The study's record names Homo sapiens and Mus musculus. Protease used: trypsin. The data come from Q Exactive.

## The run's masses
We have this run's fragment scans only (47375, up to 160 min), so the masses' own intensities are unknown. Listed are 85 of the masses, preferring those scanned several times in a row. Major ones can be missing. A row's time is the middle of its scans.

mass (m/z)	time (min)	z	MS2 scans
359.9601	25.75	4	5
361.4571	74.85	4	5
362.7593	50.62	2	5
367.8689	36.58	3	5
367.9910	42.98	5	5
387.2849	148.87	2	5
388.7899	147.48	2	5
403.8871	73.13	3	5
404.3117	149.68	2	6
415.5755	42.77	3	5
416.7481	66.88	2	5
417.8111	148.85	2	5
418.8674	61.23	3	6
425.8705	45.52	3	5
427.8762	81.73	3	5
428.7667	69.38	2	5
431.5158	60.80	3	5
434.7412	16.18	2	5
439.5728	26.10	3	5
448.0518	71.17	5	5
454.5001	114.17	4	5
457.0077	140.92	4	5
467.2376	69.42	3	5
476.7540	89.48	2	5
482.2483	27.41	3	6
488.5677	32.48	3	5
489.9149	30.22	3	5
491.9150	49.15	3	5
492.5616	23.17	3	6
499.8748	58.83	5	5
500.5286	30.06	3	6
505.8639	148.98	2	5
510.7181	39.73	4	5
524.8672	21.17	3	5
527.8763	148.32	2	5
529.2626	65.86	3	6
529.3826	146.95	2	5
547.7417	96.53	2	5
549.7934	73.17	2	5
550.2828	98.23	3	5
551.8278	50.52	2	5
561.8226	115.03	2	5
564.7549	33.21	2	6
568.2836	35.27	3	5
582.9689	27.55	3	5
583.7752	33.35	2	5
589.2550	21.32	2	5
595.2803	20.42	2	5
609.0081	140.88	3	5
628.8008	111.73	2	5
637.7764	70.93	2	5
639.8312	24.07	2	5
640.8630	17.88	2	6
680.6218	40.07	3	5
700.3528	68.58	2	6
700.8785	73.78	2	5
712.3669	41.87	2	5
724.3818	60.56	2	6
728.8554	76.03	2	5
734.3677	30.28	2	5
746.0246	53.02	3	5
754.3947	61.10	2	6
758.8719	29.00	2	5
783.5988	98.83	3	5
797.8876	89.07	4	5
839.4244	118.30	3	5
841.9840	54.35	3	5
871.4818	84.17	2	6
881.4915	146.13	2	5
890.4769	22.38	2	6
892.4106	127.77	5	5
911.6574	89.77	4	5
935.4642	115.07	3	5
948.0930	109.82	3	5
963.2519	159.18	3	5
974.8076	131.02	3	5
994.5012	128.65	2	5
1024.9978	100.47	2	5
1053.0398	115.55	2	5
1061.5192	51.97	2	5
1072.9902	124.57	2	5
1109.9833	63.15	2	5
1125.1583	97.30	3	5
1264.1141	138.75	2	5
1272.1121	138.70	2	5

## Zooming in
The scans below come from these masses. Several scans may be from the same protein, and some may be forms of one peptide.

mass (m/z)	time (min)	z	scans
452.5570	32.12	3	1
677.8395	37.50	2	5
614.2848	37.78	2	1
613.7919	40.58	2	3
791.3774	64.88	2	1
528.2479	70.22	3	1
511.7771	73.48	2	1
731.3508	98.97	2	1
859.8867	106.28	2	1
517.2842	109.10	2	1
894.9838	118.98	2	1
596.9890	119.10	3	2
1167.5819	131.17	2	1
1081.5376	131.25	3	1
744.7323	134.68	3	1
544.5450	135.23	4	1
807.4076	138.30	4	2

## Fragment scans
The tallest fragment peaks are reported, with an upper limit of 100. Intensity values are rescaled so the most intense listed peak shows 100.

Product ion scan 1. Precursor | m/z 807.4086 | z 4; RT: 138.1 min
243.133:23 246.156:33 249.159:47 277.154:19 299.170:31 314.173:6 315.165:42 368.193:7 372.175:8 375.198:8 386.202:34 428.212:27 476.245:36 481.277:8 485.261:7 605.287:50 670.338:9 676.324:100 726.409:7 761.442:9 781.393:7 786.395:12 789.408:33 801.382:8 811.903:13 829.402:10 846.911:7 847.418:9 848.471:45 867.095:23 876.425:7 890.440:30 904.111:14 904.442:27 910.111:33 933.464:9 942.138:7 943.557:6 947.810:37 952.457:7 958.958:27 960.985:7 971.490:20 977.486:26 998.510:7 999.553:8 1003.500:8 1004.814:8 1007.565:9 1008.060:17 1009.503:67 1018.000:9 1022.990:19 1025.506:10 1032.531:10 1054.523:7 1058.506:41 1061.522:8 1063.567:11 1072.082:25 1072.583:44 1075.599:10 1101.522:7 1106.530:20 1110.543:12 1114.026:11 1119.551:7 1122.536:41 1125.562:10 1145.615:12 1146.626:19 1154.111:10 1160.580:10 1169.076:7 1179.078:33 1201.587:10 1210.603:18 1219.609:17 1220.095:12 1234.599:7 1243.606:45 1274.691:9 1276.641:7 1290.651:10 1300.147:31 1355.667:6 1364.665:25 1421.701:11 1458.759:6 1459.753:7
Fragment matches: 243.133 = internal LE | 246.156 = y2 | 299.170 = internal NAL | 314.173 = internal ALE | 315.165 = b3 | 368.193 = b4-H2O | 372.175 = internal EIE | 375.198 = y3 | 386.202 = b4 | 428.212 = internal NALE | 476.245 = y4 | 481.277 = b5-H2O | 485.261 = internal LEIE | 605.287 = y5 | 676.324 = y6 | 781.393 = y14²⁺ | 789.408 = y7 | 829.402 = y22³⁺ | 846.911 = y15²⁺ | 847.418 = y15²⁺ iso1 | 867.095 = y23³⁺ | 910.111 = y24³⁺ | 947.810 = y25³⁺ | 958.958 = y17²⁺ | 971.490 = y26³⁺ | 977.486 = y9 | 1009.503 = y27³⁺ | 1022.990 = y18²⁺ | 1058.506 = y19²⁺ | 1106.530 = y10 | 1114.026 = y20-NH3²⁺ | 1122.536 = y20²⁺ | 1125.562 = b20²⁺ | 1169.076 = b21²⁺ | 1179.078 = y21²⁺ | 1210.603 = b22-H2O²⁺ | 1219.609 = y11 | 1234.599 = y22-H2O²⁺ | 1243.606 = y22²⁺ | 1290.651 = y12 | 1300.147 = y23²⁺ | 1355.667 = y24-H2O²⁺ | 1364.665 = y24²⁺
Best match: TVNALEIELQAQHSMRDALESTLAETEAR (confidence 99%)

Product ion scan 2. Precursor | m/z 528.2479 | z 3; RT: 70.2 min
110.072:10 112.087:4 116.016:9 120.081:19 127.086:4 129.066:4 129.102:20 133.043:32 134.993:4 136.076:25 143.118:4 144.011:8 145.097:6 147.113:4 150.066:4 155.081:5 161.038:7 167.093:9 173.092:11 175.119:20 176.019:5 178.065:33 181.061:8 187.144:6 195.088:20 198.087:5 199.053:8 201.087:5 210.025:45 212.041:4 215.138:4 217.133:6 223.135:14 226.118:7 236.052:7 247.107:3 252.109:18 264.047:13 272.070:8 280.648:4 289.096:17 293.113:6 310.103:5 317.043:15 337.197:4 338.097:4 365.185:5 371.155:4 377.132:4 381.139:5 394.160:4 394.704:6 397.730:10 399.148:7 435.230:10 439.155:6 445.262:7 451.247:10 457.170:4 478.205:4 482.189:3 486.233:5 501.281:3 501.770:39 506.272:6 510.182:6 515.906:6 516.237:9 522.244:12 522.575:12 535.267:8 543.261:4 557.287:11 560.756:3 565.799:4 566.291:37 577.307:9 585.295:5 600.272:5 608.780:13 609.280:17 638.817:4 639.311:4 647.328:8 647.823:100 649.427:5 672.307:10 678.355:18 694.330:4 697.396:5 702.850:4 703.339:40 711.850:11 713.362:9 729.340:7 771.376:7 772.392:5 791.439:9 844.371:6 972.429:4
Fragment matches: 112.087 = imm. R-NH3 | 133.043 = a1 | 136.076 = imm. Y | 175.119 = y1 | 187.144 = internal TL-CO | 215.138 = internal TL | 223.135 = y3²⁺ | 272.070 = b2-NH3 | 280.648 = y4²⁺ | 289.096 = b2 | 293.113 = internal YE | 394.160 = internal YET | 394.704 = y6²⁺ | 445.262 = y3 | 451.247 = y7²⁺ | 501.770 = y8²⁺ | 522.244 = prec-H2O³⁺ | 522.575 = prec-NH3³⁺ | 543.261 = y4-NH3 | 557.287 = y9-H2O²⁺ | 566.291 = y9²⁺ | 638.817 = y10-H2O²⁺ | 639.311 = y10-NH3²⁺ | 647.823 = y10²⁺ | 672.307 = y5-NH3 | 702.850 = y11-H2O²⁺ | 703.339 = y11-NH3²⁺ | 711.850 = y11²⁺ | 771.376 = y6-NH3
Best match: C[Carbamidomethyl]QYETLVEN[Deamidated]NRR (confidence 99%)

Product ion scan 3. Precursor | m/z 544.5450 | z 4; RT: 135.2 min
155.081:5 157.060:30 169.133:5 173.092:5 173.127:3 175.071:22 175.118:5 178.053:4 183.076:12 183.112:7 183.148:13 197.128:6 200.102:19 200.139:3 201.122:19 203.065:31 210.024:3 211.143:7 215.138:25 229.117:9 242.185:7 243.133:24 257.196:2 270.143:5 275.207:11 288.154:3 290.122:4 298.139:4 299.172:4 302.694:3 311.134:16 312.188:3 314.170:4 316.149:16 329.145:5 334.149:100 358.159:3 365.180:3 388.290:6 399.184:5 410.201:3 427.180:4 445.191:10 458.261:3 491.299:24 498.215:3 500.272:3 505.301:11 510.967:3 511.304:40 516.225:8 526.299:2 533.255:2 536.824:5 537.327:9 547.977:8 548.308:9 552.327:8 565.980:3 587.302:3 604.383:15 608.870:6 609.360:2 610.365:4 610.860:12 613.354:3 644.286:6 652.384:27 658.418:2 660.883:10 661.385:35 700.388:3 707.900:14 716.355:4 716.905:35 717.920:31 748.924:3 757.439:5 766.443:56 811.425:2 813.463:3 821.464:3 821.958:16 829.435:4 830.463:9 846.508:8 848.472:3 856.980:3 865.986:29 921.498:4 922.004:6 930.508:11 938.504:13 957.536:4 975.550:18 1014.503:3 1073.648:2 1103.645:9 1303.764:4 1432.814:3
Fragment matches: 173.127 = internal SL-CO | 175.071 = a2 | 183.112 = internal SL-H2O | 200.102 = internal AQ | 201.122 = internal SL | 203.065 = b2 | 215.138 = internal LE-CO | 229.117 = internal DL | 242.185 = internal LK | 243.133 = internal LE | 257.196 = y2-H2O | 275.207 = y2 | 288.154 = a3 | 298.139 = b3-H2O | 299.172 = internal AQV | 302.694 = y5²⁺ | 311.134 = internal EAQ-H2O | 314.170 = internal LEA | 316.149 = b3 | 329.145 = internal EAQ | 358.159 = internal DLE | 388.290 = y3 | 427.180 = b4-H2O | 445.191 = b4 | 458.261 = internal ESLK | 491.299 = y4 | 498.215 = b5-H2O | 500.272 = internal LKEE | 516.225 = b5 | 552.327 = y9²⁺ | 604.383 = y5 | 608.870 = y10²⁺ | 644.286 = b6 | 652.384 = y11²⁺ | 707.900 = y12-H2O²⁺ | 716.905 = y12²⁺ | 757.439 = y13-H2O²⁺ | 766.443 = y13²⁺ | 821.464 = y14-H2O²⁺ | 821.958 = y14-NH3²⁺ | 830.463 = y14²⁺ | 846.508 = y7 | 856.980 = y15-H2O²⁺ | 865.986 = y15²⁺ | 921.498 = y16-H2O²⁺ | 922.004 = y16-H2O²⁺ iso1 | 930.508 = y16²⁺ | 957.536 = y8-H2O | 975.550 = y8 | 1103.645 = y9 | 1303.764 = y11 | 1432.814 = y12
Best match: SDLEAQVESLKEELLCLKK (confidence 99%)

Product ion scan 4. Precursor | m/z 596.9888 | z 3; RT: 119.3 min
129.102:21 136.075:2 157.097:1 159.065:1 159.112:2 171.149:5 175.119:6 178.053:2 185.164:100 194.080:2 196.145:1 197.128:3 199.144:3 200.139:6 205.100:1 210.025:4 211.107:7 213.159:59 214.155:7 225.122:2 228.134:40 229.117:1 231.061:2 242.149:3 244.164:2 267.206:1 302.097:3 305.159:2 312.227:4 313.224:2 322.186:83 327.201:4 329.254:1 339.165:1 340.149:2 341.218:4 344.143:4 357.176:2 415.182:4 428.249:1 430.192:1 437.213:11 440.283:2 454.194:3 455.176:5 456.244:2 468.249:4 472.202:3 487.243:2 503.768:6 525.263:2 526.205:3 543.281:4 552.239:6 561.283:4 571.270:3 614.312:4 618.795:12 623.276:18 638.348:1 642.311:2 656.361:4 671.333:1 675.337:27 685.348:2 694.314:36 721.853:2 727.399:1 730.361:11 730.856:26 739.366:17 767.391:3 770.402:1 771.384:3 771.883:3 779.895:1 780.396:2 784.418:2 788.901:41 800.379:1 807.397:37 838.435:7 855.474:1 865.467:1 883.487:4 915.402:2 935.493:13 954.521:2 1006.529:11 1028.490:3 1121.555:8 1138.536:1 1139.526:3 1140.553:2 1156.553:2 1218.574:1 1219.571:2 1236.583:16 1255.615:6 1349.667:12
Fragment matches: 171.149 = internal VV-CO | 175.119 = y1 | 185.164 = a2 | 199.144 = internal VV | 200.139 = internal AK | 211.107 = internal VE-H2O | 213.159 = b2 | 229.117 = internal VE | 231.061 = internal DD | 302.097 = internal ADD | 305.159 = y2-NH3 | 312.227 = b3 | 313.224 = internal AKL | 322.186 = y2 | 437.213 = y3 | 468.249 = y8²⁺ | 472.202 = internal EIDN | 503.768 = y9²⁺ | 552.239 = y4 | 623.276 = y5 | 694.314 = y6 | 730.361 = y13-H2O²⁺ | 730.856 = y13-NH3²⁺ | 739.366 = y13²⁺ | 779.895 = y14-H2O²⁺ | 780.396 = y14-H2O²⁺ iso1 | 788.901 = y14²⁺ | 807.397 = y7 | 838.435 = y15²⁺ | 935.493 = y8 | 1006.529 = y9 | 1218.574 = y11-NH3 | 1219.571 = y11-NH3 iso1
Best match: LVVEIDNAKLAADDFR (confidence 90%); or LVVEINDAKLAADDFR (confidence 10%)
Two adjacent residues could be the other way round.

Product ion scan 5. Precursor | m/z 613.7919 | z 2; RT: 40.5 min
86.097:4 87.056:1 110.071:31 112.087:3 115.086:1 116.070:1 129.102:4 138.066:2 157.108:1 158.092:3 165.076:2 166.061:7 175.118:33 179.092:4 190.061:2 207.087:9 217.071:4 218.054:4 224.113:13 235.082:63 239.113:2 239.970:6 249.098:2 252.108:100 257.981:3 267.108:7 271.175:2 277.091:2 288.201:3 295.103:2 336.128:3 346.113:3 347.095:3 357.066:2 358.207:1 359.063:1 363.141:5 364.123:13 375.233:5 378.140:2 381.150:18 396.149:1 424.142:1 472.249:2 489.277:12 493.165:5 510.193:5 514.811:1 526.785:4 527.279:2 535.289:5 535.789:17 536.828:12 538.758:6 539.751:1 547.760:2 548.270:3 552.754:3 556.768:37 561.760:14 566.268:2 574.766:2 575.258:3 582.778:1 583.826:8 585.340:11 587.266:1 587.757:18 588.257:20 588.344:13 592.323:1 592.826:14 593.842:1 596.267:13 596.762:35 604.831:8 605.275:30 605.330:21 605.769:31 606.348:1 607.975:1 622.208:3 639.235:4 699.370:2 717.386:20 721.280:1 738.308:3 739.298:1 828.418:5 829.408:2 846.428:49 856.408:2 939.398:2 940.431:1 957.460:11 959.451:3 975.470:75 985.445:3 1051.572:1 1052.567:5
Fragment matches: 86.097 = imm. L/I | 87.056 = a1 | 110.071 = imm. H | 112.087 = imm. R-NH3 | 157.108 = y1-H2O | 158.092 = y1-NH3 | 175.118 = y1 | 224.113 = a2 | 235.082 = b2-NH3 | 239.113 = internal HE-CO | 249.098 = internal HE-H2O | 252.108 = b2 | 267.108 = internal HE | 271.175 = y2-NH3 | 288.201 = y2 | 358.207 = y3-NH3 | 363.141 = b3-H2O | 364.123 = b3-NH3 | 375.233 = y3 | 378.140 = internal HEE-H2O | 381.150 = b3 | 396.149 = internal HEE | 472.249 = y4-NH3 | 489.277 = y4 | 493.165 = b4-NH3 | 510.193 = b4 | 547.760 = y9-H2O²⁺ | 556.768 = y9²⁺ | 588.344 = y5 | 605.275 = prec-NH3²⁺ | 622.208 = b5-NH3 | 639.235 = b5 | 699.370 = y6-H2O | 717.386 = y6 | 721.280 = b6-NH3 | 738.308 = b6 | 828.418 = y7-H2O | 829.408 = y7-NH3 | 846.428 = y7 | 957.460 = y8-H2O | 975.470 = y8
Best match: NHEEEVNSLR (confidence 99%)

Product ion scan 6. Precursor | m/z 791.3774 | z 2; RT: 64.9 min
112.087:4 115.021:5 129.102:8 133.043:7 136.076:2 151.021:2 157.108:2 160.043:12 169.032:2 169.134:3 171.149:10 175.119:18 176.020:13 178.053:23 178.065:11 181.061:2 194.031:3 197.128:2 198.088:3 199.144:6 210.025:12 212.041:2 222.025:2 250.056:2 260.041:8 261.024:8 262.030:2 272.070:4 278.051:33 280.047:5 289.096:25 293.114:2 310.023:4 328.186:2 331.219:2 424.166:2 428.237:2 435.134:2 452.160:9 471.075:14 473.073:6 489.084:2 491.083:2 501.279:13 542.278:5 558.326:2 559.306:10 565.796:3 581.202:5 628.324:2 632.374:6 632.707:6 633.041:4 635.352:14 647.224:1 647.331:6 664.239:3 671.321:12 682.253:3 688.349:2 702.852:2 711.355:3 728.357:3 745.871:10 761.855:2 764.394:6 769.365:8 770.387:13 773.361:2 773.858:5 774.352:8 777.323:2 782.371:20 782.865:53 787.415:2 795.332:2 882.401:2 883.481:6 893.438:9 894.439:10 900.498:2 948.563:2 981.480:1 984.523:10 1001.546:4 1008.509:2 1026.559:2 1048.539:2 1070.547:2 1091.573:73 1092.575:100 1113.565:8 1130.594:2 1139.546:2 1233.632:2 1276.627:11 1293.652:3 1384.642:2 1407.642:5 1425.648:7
Relative to scan 2, this peptide measures about 0.98 Da lighter. Shared peaks include scan 2's b2 and y1. Moved by the same mass, divided by the ion's charge: that scan's y8²⁺ to 501.279, y9²⁺ to 565.796, y10²⁺ to 647.331, y11²⁺ to 711.355.
Fragment matches: 112.087 = imm. R-NH3 | 133.043 = a1 | 136.076 = imm. Y | 157.108 = y1-H2O | 175.119 = y1 | 272.070 = b2-NH3 | 289.096 = b2 | 331.219 = y2 | 424.166 = a3 | 428.237 = y3-NH3 | 435.134 = b3-NH3 | 452.160 = b3 | 501.279 = y8²⁺ | 542.278 = y4-NH3 | 559.306 = y4 | 565.796 = y9²⁺ | 581.202 = b4 | 647.331 = y10²⁺ | 664.239 = b5-H2O | 671.321 = y5-NH3 | 682.253 = b5 | 688.349 = y5 | 702.852 = y11-NH3²⁺ | 711.355 = y11²⁺ | 770.387 = y6-NH3 | 777.323 = b6-H2O | 782.371 = prec-H2O²⁺ | 782.865 = prec-NH3²⁺ | 787.415 = y6 | 795.332 = b6 | 883.481 = y7-NH3 | 900.498 = y7 | 984.523 = y8-NH3 | 1001.546 = y8 | 1113.565 = y9-NH3 | 1130.594 = y9 | 1276.627 = y10-NH3 | 1293.652 = y10 | 1407.642 = b11
Best match: C[Carbamidomethyl]QYETLVENNRR (confidence 99%)

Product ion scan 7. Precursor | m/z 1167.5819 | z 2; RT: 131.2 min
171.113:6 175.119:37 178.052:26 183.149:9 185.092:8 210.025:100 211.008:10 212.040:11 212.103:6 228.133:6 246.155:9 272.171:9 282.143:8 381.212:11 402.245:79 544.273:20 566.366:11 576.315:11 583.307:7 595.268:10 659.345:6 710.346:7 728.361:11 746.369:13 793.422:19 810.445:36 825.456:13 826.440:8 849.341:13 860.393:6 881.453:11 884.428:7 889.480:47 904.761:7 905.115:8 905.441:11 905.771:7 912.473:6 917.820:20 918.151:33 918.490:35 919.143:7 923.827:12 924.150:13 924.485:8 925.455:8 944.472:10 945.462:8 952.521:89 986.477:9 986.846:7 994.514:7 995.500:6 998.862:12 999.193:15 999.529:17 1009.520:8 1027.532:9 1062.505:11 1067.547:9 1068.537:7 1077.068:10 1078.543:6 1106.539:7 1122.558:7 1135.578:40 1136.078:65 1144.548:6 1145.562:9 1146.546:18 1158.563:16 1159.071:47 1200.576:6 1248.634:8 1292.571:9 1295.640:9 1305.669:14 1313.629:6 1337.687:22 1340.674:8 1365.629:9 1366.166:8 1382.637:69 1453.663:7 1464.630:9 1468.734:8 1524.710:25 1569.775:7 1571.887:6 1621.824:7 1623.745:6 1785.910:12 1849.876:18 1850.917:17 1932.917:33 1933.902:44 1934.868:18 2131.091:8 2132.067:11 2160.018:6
Fragment matches: 175.119 = y1 | 282.143 = internal Q[Ammonia-loss]LG | 402.245 = y3 | 746.369 = y14-NH3²⁺ | 793.422 = y7-NH3 | 810.445 = y7 | 889.480 = y16²⁺ | 952.521 = y9 | 1067.547 = y10 | 1158.563 = prec-H2O²⁺ | 1159.071 = prec-NH3²⁺ | 1382.637 = b12 | 1453.663 = b13 | 1524.710 = b14 | 1932.917 = b18 | 2160.018 = b20
Best match: C[Carbamidomethyl]Q[Ammonia-loss]LGDRLNVEVDAAPPVDLNR (confidence 35%); or something else (confidence 65%)

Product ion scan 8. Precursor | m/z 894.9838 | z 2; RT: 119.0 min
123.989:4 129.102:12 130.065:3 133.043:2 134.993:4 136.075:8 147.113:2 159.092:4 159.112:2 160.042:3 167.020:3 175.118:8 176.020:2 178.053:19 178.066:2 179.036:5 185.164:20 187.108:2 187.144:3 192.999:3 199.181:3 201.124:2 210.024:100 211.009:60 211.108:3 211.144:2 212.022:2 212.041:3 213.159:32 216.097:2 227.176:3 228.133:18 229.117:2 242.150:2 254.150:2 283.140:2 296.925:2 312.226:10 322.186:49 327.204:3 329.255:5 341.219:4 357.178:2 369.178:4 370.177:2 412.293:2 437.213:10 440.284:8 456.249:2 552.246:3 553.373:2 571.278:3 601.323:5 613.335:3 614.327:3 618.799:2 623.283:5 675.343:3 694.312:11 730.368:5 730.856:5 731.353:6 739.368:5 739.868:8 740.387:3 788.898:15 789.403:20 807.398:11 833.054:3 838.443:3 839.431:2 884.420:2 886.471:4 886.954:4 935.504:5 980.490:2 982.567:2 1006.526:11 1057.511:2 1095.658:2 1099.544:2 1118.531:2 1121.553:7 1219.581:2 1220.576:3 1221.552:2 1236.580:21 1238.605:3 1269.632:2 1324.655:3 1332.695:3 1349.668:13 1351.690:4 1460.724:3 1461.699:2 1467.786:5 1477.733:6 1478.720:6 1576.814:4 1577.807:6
The same neutral mass as scan 4, at another charge and at about the same time. Recurring here: that scan's y5, y6, y7, y8, y9, y13²⁺, y14²⁺ and y15²⁺.
Fragment matches: 175.118 = y1 | 185.164 = a2 | 213.159 = b2 | 312.226 = b3 | 322.186 = y2 | 437.213 = y3 | 552.246 = y4 | 623.283 = y5 | 694.312 = y6 | 730.368 = y13-H2O²⁺ | 730.856 = y13-NH3²⁺ | 731.353 = y13-NH3²⁺ iso1 | 739.368 = y13²⁺ | 739.868 = y13²⁺ iso1 | 788.898 = y14²⁺ | 789.403 = y7-H2O | 807.398 = y7 | 838.443 = y15²⁺ | 886.471 = prec-NH3²⁺ | 935.504 = y8 | 982.567 = b9 | 1006.526 = y9 | 1095.658 = b10 | 1460.724 = y13-NH3 | 1467.786 = b14 | 1477.733 = y13 | 1576.814 = y14 | 1577.807 = y14 iso1
Best match: LVVEIDNAKLAADDFR (confidence 90%)

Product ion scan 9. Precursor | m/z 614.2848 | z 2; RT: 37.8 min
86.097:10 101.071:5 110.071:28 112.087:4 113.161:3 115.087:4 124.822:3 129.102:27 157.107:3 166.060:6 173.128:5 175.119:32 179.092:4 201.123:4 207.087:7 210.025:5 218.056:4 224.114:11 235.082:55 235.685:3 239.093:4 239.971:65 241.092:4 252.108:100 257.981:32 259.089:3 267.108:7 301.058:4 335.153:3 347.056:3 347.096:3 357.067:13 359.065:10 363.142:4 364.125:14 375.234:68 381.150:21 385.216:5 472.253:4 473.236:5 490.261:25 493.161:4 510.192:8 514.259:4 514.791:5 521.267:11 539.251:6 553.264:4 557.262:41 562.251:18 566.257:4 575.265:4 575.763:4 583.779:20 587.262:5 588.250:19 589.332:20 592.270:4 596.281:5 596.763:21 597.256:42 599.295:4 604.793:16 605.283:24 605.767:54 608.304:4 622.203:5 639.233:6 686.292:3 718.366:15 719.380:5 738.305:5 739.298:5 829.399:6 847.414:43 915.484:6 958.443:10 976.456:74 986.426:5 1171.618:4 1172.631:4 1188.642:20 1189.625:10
Compared with scan 5, this peptide measures about 0.99 Da heavier. Recurring here: that scan's b2, b3, b4, b5, b6, y1 and y3. Moved by the same mass: scan 5's y4 to 490.261, y5 to 589.332, y6 to 718.366, y7 to 847.414, y8 to 976.456.
Fragment matches: 86.097 = imm. L/I | 110.071 = imm. H | 112.087 = imm. R-NH3 | 157.107 = y1-H2O | 173.128 = internal SL-CO | 175.119 = y1 | 201.123 = internal SL | 224.114 = a2 | 235.082 = b2-NH3 | 252.108 = b2 | 267.108 = internal HE | 363.142 = b3-H2O | 364.125 = b3-NH3 | 375.234 = y3 | 381.150 = b3 | 472.253 = y4-H2O | 473.236 = y4-NH3 | 490.261 = y4 | 493.161 = b4-NH3 | 510.192 = b4 | 557.262 = y9²⁺ | 589.332 = y5 | 605.283 = prec-H2O²⁺ | 605.767 = prec-NH3²⁺ | 622.203 = b5-NH3 | 639.233 = b5 | 718.366 = y6 | 738.305 = b6 | 829.399 = y7-H2O | 847.414 = y7 | 958.443 = y8-H2O | 976.456 = y8
Best match: NHEEEVN[Deamidated]SLR (confidence 99%)

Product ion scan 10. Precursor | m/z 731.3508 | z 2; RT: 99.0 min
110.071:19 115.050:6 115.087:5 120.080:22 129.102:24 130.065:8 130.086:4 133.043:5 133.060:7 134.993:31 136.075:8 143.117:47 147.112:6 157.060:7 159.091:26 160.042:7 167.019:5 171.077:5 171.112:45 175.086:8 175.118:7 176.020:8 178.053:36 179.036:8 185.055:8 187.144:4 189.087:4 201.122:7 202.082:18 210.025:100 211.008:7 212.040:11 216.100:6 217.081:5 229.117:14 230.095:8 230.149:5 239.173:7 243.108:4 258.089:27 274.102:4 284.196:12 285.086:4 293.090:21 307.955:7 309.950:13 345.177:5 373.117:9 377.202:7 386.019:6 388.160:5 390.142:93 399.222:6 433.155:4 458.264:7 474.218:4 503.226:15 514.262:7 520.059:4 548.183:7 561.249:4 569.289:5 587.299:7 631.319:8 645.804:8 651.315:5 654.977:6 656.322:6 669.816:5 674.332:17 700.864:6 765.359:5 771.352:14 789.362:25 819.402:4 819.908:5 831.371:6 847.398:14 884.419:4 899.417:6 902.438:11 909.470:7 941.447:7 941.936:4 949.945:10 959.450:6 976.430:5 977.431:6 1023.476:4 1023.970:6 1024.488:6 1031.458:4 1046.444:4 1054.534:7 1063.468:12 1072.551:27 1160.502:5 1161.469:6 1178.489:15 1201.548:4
Fragment matches: 115.050 = y1-H2O | 133.043 = imm. C(cam) | 133.060 = y1 | 143.117 = a2 | 171.112 = b2 | 284.196 = b3 | 293.090 = y2 | 373.117 = y3-NH3 | 390.142 = y3 | 503.226 = y4 | 631.319 = y5 | 831.371 = b8 | 941.447 = b9-H2O | 1054.534 = b10-H2O | 1072.551 = b10 | 1161.469 = y10-NH3 | 1178.489 = y10
Best match: GLLESEDSKLPC[Carbamidomethyl]N (confidence 98%)

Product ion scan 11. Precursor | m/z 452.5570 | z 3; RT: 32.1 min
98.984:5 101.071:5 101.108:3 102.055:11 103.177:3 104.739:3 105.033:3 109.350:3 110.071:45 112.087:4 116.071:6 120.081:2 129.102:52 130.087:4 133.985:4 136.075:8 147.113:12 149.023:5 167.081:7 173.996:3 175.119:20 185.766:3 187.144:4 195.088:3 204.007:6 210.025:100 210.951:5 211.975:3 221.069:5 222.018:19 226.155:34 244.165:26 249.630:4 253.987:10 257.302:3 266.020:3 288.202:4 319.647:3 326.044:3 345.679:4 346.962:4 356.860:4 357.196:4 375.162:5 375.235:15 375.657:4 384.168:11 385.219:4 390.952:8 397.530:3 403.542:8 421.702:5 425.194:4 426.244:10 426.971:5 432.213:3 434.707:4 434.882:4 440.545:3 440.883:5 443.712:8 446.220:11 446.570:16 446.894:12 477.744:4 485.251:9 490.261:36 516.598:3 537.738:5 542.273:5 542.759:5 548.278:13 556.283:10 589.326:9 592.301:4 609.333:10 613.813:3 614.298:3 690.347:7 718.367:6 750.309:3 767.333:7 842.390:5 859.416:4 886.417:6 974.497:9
Against scan 9, the neutral mass is about 128.09 Da heavier. The peaks in common include scan 9's y1, y3, y4, y5 and y6. Shifted by that mass: scan 9's b5 to 767.333 (b6 here).
Fragment matches: 101.108 = a1 | 102.055 = imm. E | 110.071 = imm. H | 112.087 = imm. R-NH3 | 175.119 = y1 | 288.202 = y2 | 319.647 = b5²⁺ | 375.162 = b6-H2O²⁺ | 375.235 = y3 | 375.657 = b6-NH3²⁺ | 384.168 = b6²⁺ | 425.194 = b7-NH3²⁺ | 490.261 = y4 | 589.326 = y5 | 718.367 = y6 | 750.309 = b6-NH3 | 767.333 = b6
Best match: KNHEEEVN[Deamidated]SLR (confidence 99%)

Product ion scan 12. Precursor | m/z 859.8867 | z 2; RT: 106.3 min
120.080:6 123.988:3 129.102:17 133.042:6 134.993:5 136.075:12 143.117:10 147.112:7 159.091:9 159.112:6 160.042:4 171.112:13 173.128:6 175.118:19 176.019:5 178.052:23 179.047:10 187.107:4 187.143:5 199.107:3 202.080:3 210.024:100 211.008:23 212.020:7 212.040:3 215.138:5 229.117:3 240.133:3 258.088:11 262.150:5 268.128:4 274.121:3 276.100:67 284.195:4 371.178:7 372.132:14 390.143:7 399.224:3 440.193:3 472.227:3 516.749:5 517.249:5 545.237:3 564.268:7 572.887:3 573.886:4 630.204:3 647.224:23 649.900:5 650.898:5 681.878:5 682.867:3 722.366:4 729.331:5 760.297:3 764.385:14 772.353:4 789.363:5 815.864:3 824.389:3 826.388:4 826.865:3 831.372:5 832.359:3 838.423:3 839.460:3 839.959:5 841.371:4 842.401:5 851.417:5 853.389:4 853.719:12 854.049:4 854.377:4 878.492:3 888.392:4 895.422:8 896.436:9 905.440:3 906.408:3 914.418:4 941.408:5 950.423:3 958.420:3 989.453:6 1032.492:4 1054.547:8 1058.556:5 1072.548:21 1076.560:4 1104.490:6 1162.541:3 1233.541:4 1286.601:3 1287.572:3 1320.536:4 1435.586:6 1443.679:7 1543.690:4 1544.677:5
Compared with scan 10, this peptide measures about 257.07 Da heavier. The peaks in common include scan 10's b2, b3, b8 and b10. Moved by the same mass: that scan's y3 to 647.224 (y5 here), y4 to 760.297 (y6 here), y5 to 888.392 (y7 here), y10 to 1435.586 (y12 here).
Fragment matches: 133.042 = imm. C(cam) | 143.117 = a2 | 171.112 = b2 | 179.047 = y1 | 258.088 = y2-H2O | 276.100 = y2 | 284.195 = b3 | 372.132 = y3-H2O | 390.143 = y3 | 630.204 = y5-NH3 | 647.224 = y5 | 760.297 = y6 | 831.372 = b8 | 888.392 = y7 | 958.420 = y8-NH3 | 1054.547 = b10-H2O | 1072.548 = b10 | 1435.586 = y12 | 1443.679 = b13
Best match: GLLESEDSKLPC[Carbamidomethyl]NPC[Carbamidomethyl] (confidence 99%)

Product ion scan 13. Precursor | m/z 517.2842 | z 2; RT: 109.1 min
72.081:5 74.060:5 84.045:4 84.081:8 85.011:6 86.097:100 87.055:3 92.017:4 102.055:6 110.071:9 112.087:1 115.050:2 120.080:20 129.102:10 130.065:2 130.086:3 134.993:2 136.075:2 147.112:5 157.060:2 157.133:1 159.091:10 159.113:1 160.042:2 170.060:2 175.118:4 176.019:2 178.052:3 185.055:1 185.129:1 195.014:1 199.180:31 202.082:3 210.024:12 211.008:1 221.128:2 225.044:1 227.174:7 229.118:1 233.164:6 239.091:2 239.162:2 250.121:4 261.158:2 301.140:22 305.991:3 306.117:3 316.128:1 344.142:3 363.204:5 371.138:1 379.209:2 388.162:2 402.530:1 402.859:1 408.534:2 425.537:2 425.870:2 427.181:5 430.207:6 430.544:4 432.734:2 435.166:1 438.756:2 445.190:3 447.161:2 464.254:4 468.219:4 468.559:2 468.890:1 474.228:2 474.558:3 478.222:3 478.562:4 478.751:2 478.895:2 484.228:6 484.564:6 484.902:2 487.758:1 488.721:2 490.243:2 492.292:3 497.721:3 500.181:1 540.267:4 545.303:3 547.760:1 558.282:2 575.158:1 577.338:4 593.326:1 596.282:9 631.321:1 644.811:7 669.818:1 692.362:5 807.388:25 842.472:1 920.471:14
Fragment matches: 74.060 = imm. T | 84.081 = imm. K-NH3 | 86.097 = imm. L/I | 129.102 = y1-H2O | 130.086 = y1-NH3 | 147.112 = y1 | 199.180 = a2 | 227.174 = b2 | 229.118 = internal LD | 250.121 = y2 | 344.142 = internal LDD | 363.204 = y3 | 445.190 = internal DDLT | 464.254 = y4 | 577.338 = y5 | 692.362 = y6 | 807.388 = y7 | 920.471 = y8
Best match: ILDDLTLCK (confidence 99%)

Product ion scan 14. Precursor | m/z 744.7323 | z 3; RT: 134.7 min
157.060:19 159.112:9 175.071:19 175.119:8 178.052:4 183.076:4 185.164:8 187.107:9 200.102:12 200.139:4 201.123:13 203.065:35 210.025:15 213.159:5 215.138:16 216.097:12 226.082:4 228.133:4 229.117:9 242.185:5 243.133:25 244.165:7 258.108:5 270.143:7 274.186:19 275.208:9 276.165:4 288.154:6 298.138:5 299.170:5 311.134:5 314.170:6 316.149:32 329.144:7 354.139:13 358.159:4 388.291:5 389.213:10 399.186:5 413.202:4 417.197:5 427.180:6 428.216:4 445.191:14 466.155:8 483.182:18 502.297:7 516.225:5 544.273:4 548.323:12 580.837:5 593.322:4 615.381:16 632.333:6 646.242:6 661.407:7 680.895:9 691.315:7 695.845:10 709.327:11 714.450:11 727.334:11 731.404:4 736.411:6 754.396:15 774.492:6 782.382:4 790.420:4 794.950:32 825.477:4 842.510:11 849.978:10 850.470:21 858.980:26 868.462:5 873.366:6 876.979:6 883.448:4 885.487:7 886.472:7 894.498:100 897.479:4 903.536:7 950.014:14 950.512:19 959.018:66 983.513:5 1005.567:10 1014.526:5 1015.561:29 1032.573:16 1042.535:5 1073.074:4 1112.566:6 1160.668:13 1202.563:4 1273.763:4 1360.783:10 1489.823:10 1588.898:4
Compared with scan 3, this peptide measures about 57.02 Da heavier. The peaks in common include that scan's b2, b3, b4, b5, y2 and y3. Moved by the same mass: scan 3's y4 to 548.323, y5 to 661.407, y7 to 903.536, y8 to 1032.573, y9 to 1160.668.
Fragment matches: 175.071 = a2 | 200.102 = internal AQ | 200.139 = internal QV-CO | 201.123 = internal SL | 203.065 = b2 | 215.138 = internal LE-CO | 228.133 = internal QV | 229.117 = internal DL | 242.185 = internal LK | 243.133 = internal LE | 275.208 = y2 | 288.154 = a3 | 298.138 = b3-H2O | 299.170 = internal AQV | 311.134 = internal EAQ-H2O | 314.170 = internal LEA | 316.149 = b3 | 329.144 = internal EAQ | 358.159 = internal DLE | 388.291 = y3 | 417.197 = a4 | 427.180 = b4-H2O | 428.216 = internal EAQV | 445.191 = b4 | 516.225 = b5 | 548.323 = y4 | 580.837 = y9²⁺ | 661.407 = y5 | 680.895 = y11²⁺ | 736.411 = y12-H2O²⁺ | 774.492 = y6 | 794.950 = y13²⁺ | 849.978 = y14-H2O²⁺ | 850.470 = y14-NH3²⁺ | 858.980 = y14²⁺ | 885.487 = y15-H2O²⁺ | 894.498 = y15²⁺ | 903.536 = y7 | 950.014 = y16-H2O²⁺ | 950.512 = y16-NH3²⁺ | 959.018 = y16²⁺ | 1015.561 = y17²⁺ | 1032.573 = y8 | 1073.074 = y18²⁺ | 1160.668 = y9 | 1273.763 = y10 | 1360.783 = y11 | 1489.823 = y12 | 1588.898 = y13
Best match: SDLEAQVESLKEELLC[Carbamidomethyl]LKK (confidence 99%)

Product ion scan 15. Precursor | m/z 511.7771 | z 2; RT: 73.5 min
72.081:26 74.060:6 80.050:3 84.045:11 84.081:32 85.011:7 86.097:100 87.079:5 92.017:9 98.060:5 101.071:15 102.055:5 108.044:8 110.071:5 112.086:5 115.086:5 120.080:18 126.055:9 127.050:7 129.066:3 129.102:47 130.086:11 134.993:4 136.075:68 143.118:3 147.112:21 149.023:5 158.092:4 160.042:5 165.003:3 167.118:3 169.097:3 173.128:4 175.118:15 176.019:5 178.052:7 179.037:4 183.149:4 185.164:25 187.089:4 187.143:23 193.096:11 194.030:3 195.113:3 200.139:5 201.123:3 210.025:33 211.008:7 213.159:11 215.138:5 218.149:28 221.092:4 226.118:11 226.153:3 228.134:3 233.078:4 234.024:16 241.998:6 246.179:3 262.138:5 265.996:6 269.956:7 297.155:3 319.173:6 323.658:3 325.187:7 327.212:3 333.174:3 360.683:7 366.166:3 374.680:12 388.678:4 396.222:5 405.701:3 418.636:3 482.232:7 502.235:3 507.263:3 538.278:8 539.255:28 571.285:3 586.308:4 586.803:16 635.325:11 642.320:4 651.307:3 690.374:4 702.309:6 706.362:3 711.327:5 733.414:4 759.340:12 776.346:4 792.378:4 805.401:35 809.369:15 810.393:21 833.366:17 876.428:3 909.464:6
Against scan 8, this peptide measures about 766.41 Da lighter. Recurring here: that scan's b2. Moved by the same mass, divided by the ion's charge: that scan's y13 to 711.327 (y6 here), y14 to 810.393 (y7 here), y14²⁺ to 405.701 (y7²⁺ here).
Fragment matches: 72.081 = imm. V | 84.081 = imm. K-NH3 | 86.097 = imm. L/I | 129.102 = y1-H2O | 130.086 = y1-NH3 | 147.112 = y1 | 185.164 = a2 | 200.139 = y2-H2O | 201.123 = y2-NH3 | 213.159 = b2 | 218.149 = y2 | 405.701 = y7²⁺ | 711.327 = y6 | 792.378 = y7-H2O | 805.401 = b7 | 810.393 = y7 | 909.464 = y8
Best match: LVVEIDNAK + a sodium ion in place of a proton (+21.982 Da) (site open) (confidence 90%)

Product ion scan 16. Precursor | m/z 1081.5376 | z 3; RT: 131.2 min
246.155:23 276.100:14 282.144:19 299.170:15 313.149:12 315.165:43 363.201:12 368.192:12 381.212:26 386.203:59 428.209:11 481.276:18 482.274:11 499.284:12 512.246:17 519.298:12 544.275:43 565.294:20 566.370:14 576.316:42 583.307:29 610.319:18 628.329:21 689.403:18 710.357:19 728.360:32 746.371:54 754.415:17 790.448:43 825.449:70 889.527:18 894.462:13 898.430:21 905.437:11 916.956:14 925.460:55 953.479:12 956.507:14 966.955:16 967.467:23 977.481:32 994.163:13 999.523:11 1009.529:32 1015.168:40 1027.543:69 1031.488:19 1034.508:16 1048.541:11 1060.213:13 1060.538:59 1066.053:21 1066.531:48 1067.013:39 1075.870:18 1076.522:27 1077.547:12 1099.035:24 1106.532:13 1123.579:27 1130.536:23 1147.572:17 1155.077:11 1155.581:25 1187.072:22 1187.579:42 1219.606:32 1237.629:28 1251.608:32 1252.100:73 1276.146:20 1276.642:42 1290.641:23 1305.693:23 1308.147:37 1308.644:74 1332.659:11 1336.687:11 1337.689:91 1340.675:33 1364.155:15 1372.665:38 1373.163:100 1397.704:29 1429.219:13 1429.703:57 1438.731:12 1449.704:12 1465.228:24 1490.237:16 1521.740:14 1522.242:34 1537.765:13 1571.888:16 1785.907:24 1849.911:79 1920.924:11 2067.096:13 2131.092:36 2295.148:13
Relative to scan 1, this peptide measures about 15.99 Da heavier. The peaks in common include scan 1's b3, b4, y2, y9, y10, y11 and y12. Moved by the same mass, divided by the ion's charge: that scan's y17²⁺ to 966.955, y20²⁺ to 1130.536, y21²⁺ to 1187.072, y22²⁺ to 1251.608, y23²⁺ to 1308.147.
Fragment matches: 246.155 = y2 | 299.170 = internal NAL | 315.165 = b3 | 368.192 = b4-H2O | 386.203 = b4 | 481.276 = b5-H2O | 499.284 = b5 | 610.319 = y11²⁺ | 628.329 = b6 | 898.430 = y16²⁺ | 966.955 = y17²⁺ | 977.481 = y9 | 1060.538 = b19-NH3²⁺ | 1075.870 = prec-NH3³⁺ | 1106.532 = y10 | 1130.536 = y20²⁺ | 1155.077 = y21-CH4SO²⁺ | 1155.581 = y21-CH4SO²⁺ iso1 | 1187.072 = y21²⁺ | 1187.579 = y21²⁺ iso1 | 1219.606 = y11 | 1251.608 = y22²⁺ | 1252.100 = y22²⁺ iso1 | 1276.146 = y23-CH4SO²⁺ | 1276.642 = y23-CH4SO²⁺ iso1 | 1290.641 = y12 | 1308.147 = y23²⁺ | 1308.644 = y23²⁺ iso1 | 1364.155 = y24-NH3²⁺ | 1372.665 = y24²⁺ | 1373.163 = y24²⁺ iso1 | 1429.219 = y25²⁺ | 1490.237 = b27-H2O²⁺ | 1521.740 = y27²⁺ | 1522.242 = y27²⁺ iso1
Best match: TVNALEIELQAQHSM[Oxidation]RDALESTLAETEAR (confidence 99%)

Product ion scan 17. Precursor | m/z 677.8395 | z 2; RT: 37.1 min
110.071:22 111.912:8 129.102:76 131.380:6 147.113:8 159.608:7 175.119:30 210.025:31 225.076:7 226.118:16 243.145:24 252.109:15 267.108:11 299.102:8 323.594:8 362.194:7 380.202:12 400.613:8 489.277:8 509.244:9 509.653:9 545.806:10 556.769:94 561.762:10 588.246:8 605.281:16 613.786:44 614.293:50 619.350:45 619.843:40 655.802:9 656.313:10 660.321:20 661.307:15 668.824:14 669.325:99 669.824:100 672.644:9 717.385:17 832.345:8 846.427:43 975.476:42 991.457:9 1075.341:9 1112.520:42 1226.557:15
Compared with scan 11, the neutral mass is about 0.98 Da lighter. The peaks in common include scan 11's y1. Moved by the same mass: scan 11's y4 to 489.277, y6 to 717.385.
Fragment matches: 110.071 = imm. H | 175.119 = y1 | 226.118 = b2-NH3 | 243.145 = b2 | 252.109 = internal NH | 267.108 = internal HE | 362.194 = b3-H2O | 380.202 = b3 | 489.277 = y4 | 509.244 = b4 | 556.769 = y9²⁺ | 605.281 = y10-NH3²⁺ | 613.786 = y10²⁺ | 614.293 = y10²⁺ iso1 | 668.824 = prec-H2O²⁺ | 669.325 = prec-NH3²⁺ | 669.824 = prec-NH3²⁺ iso1 | 717.385 = y6 | 846.427 = y7 | 975.476 = y8 | 1112.520 = y9 | 1226.557 = y10
Best match: KNHEEEVNSLR (confidence 99%)

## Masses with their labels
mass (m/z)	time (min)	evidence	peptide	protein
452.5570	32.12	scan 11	KNHEEEVN[Deamidated]SLR	KRT35 of Homo sapiens (or a close relative), a contaminant
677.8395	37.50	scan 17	KNHEEEVNSLR	KRT35 of Homo sapiens (or a close relative), a contaminant
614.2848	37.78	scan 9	NHEEEVN[Deamidated]SLR	KRT35 of Homo sapiens (or a close relative), a contaminant
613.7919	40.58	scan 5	NHEEEVNSLR	KRT35 of Homo sapiens (or a close relative), a contaminant
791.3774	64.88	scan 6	C[Carbamidomethyl]QYETLVENNRR	KRT35 of Homo sapiens (or a close relative), a contaminant
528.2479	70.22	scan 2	C[Carbamidomethyl]QYETLVEN[Deamidated]NRR	KRT35 of Homo sapiens (or a close relative), a contaminant
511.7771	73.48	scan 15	LVVEIDNAK and a sodium ion in place of a proton (+21.982 Da), position not fixed by the fragments	KRT35 of Homo sapiens (or a close relative), a contaminant
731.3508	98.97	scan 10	GLLESEDSKLPC[Carbamidomethyl]N	KRT35 of Homo sapiens (or a close relative), a contaminant
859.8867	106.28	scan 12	GLLESEDSKLPC[Carbamidomethyl]NPC[Carbamidomethyl]	KRT35 of Homo sapiens (or a close relative), a contaminant
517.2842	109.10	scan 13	ILDDLTLCK	KRT35 of Homo sapiens (or a close relative), a contaminant
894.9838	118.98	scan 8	LVVEIDNAKLAADDFR	KRT35 of Homo sapiens (or a close relative), a contaminant
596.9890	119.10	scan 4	LVVEIDNAKLAADDFR	KRT35 of Homo sapiens (or a close relative), a contaminant
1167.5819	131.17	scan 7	C[Carbamidomethyl]Q[Ammonia-loss]LGDRLNVEVDAAPPVDLNR (only a guess)	KRT35 of Homo sapiens (or a close relative), a contaminant, if the peptide is right
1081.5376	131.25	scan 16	TVNALEIELQAQHSM[Oxidation]RDALESTLAETEAR	KRT35 of Homo sapiens (or a close relative), a contaminant
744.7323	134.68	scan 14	SDLEAQVESLKEELLC[Carbamidomethyl]LKK	KRT35 of Homo sapiens (or a close relative), a contaminant
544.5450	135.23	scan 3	SDLEAQVESLKEELLCLKK	KRT35 of Homo sapiens (or a close relative), a contaminant
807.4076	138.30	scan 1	TVNALEIELQAQHSMRDALESTLAETEAR	KRT35 of Homo sapiens (or a close relative), a contaminant

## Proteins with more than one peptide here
- Scans 1, 2, 3, 4, 5, 6, 8, 9, 10, 11, 12, 13, 14, 15, 16 and 17: 10 peptides of Keratin, type I cuticular Ha5 (KRT35, Q92764, Homo sapiens), a common contaminant. These scans cover residues 168-183, 206-243, 271-282, 319-347 and 399-413 of its 455 residues. 4 of the peptides could also come from a close relative. Scan 7 may belong here too.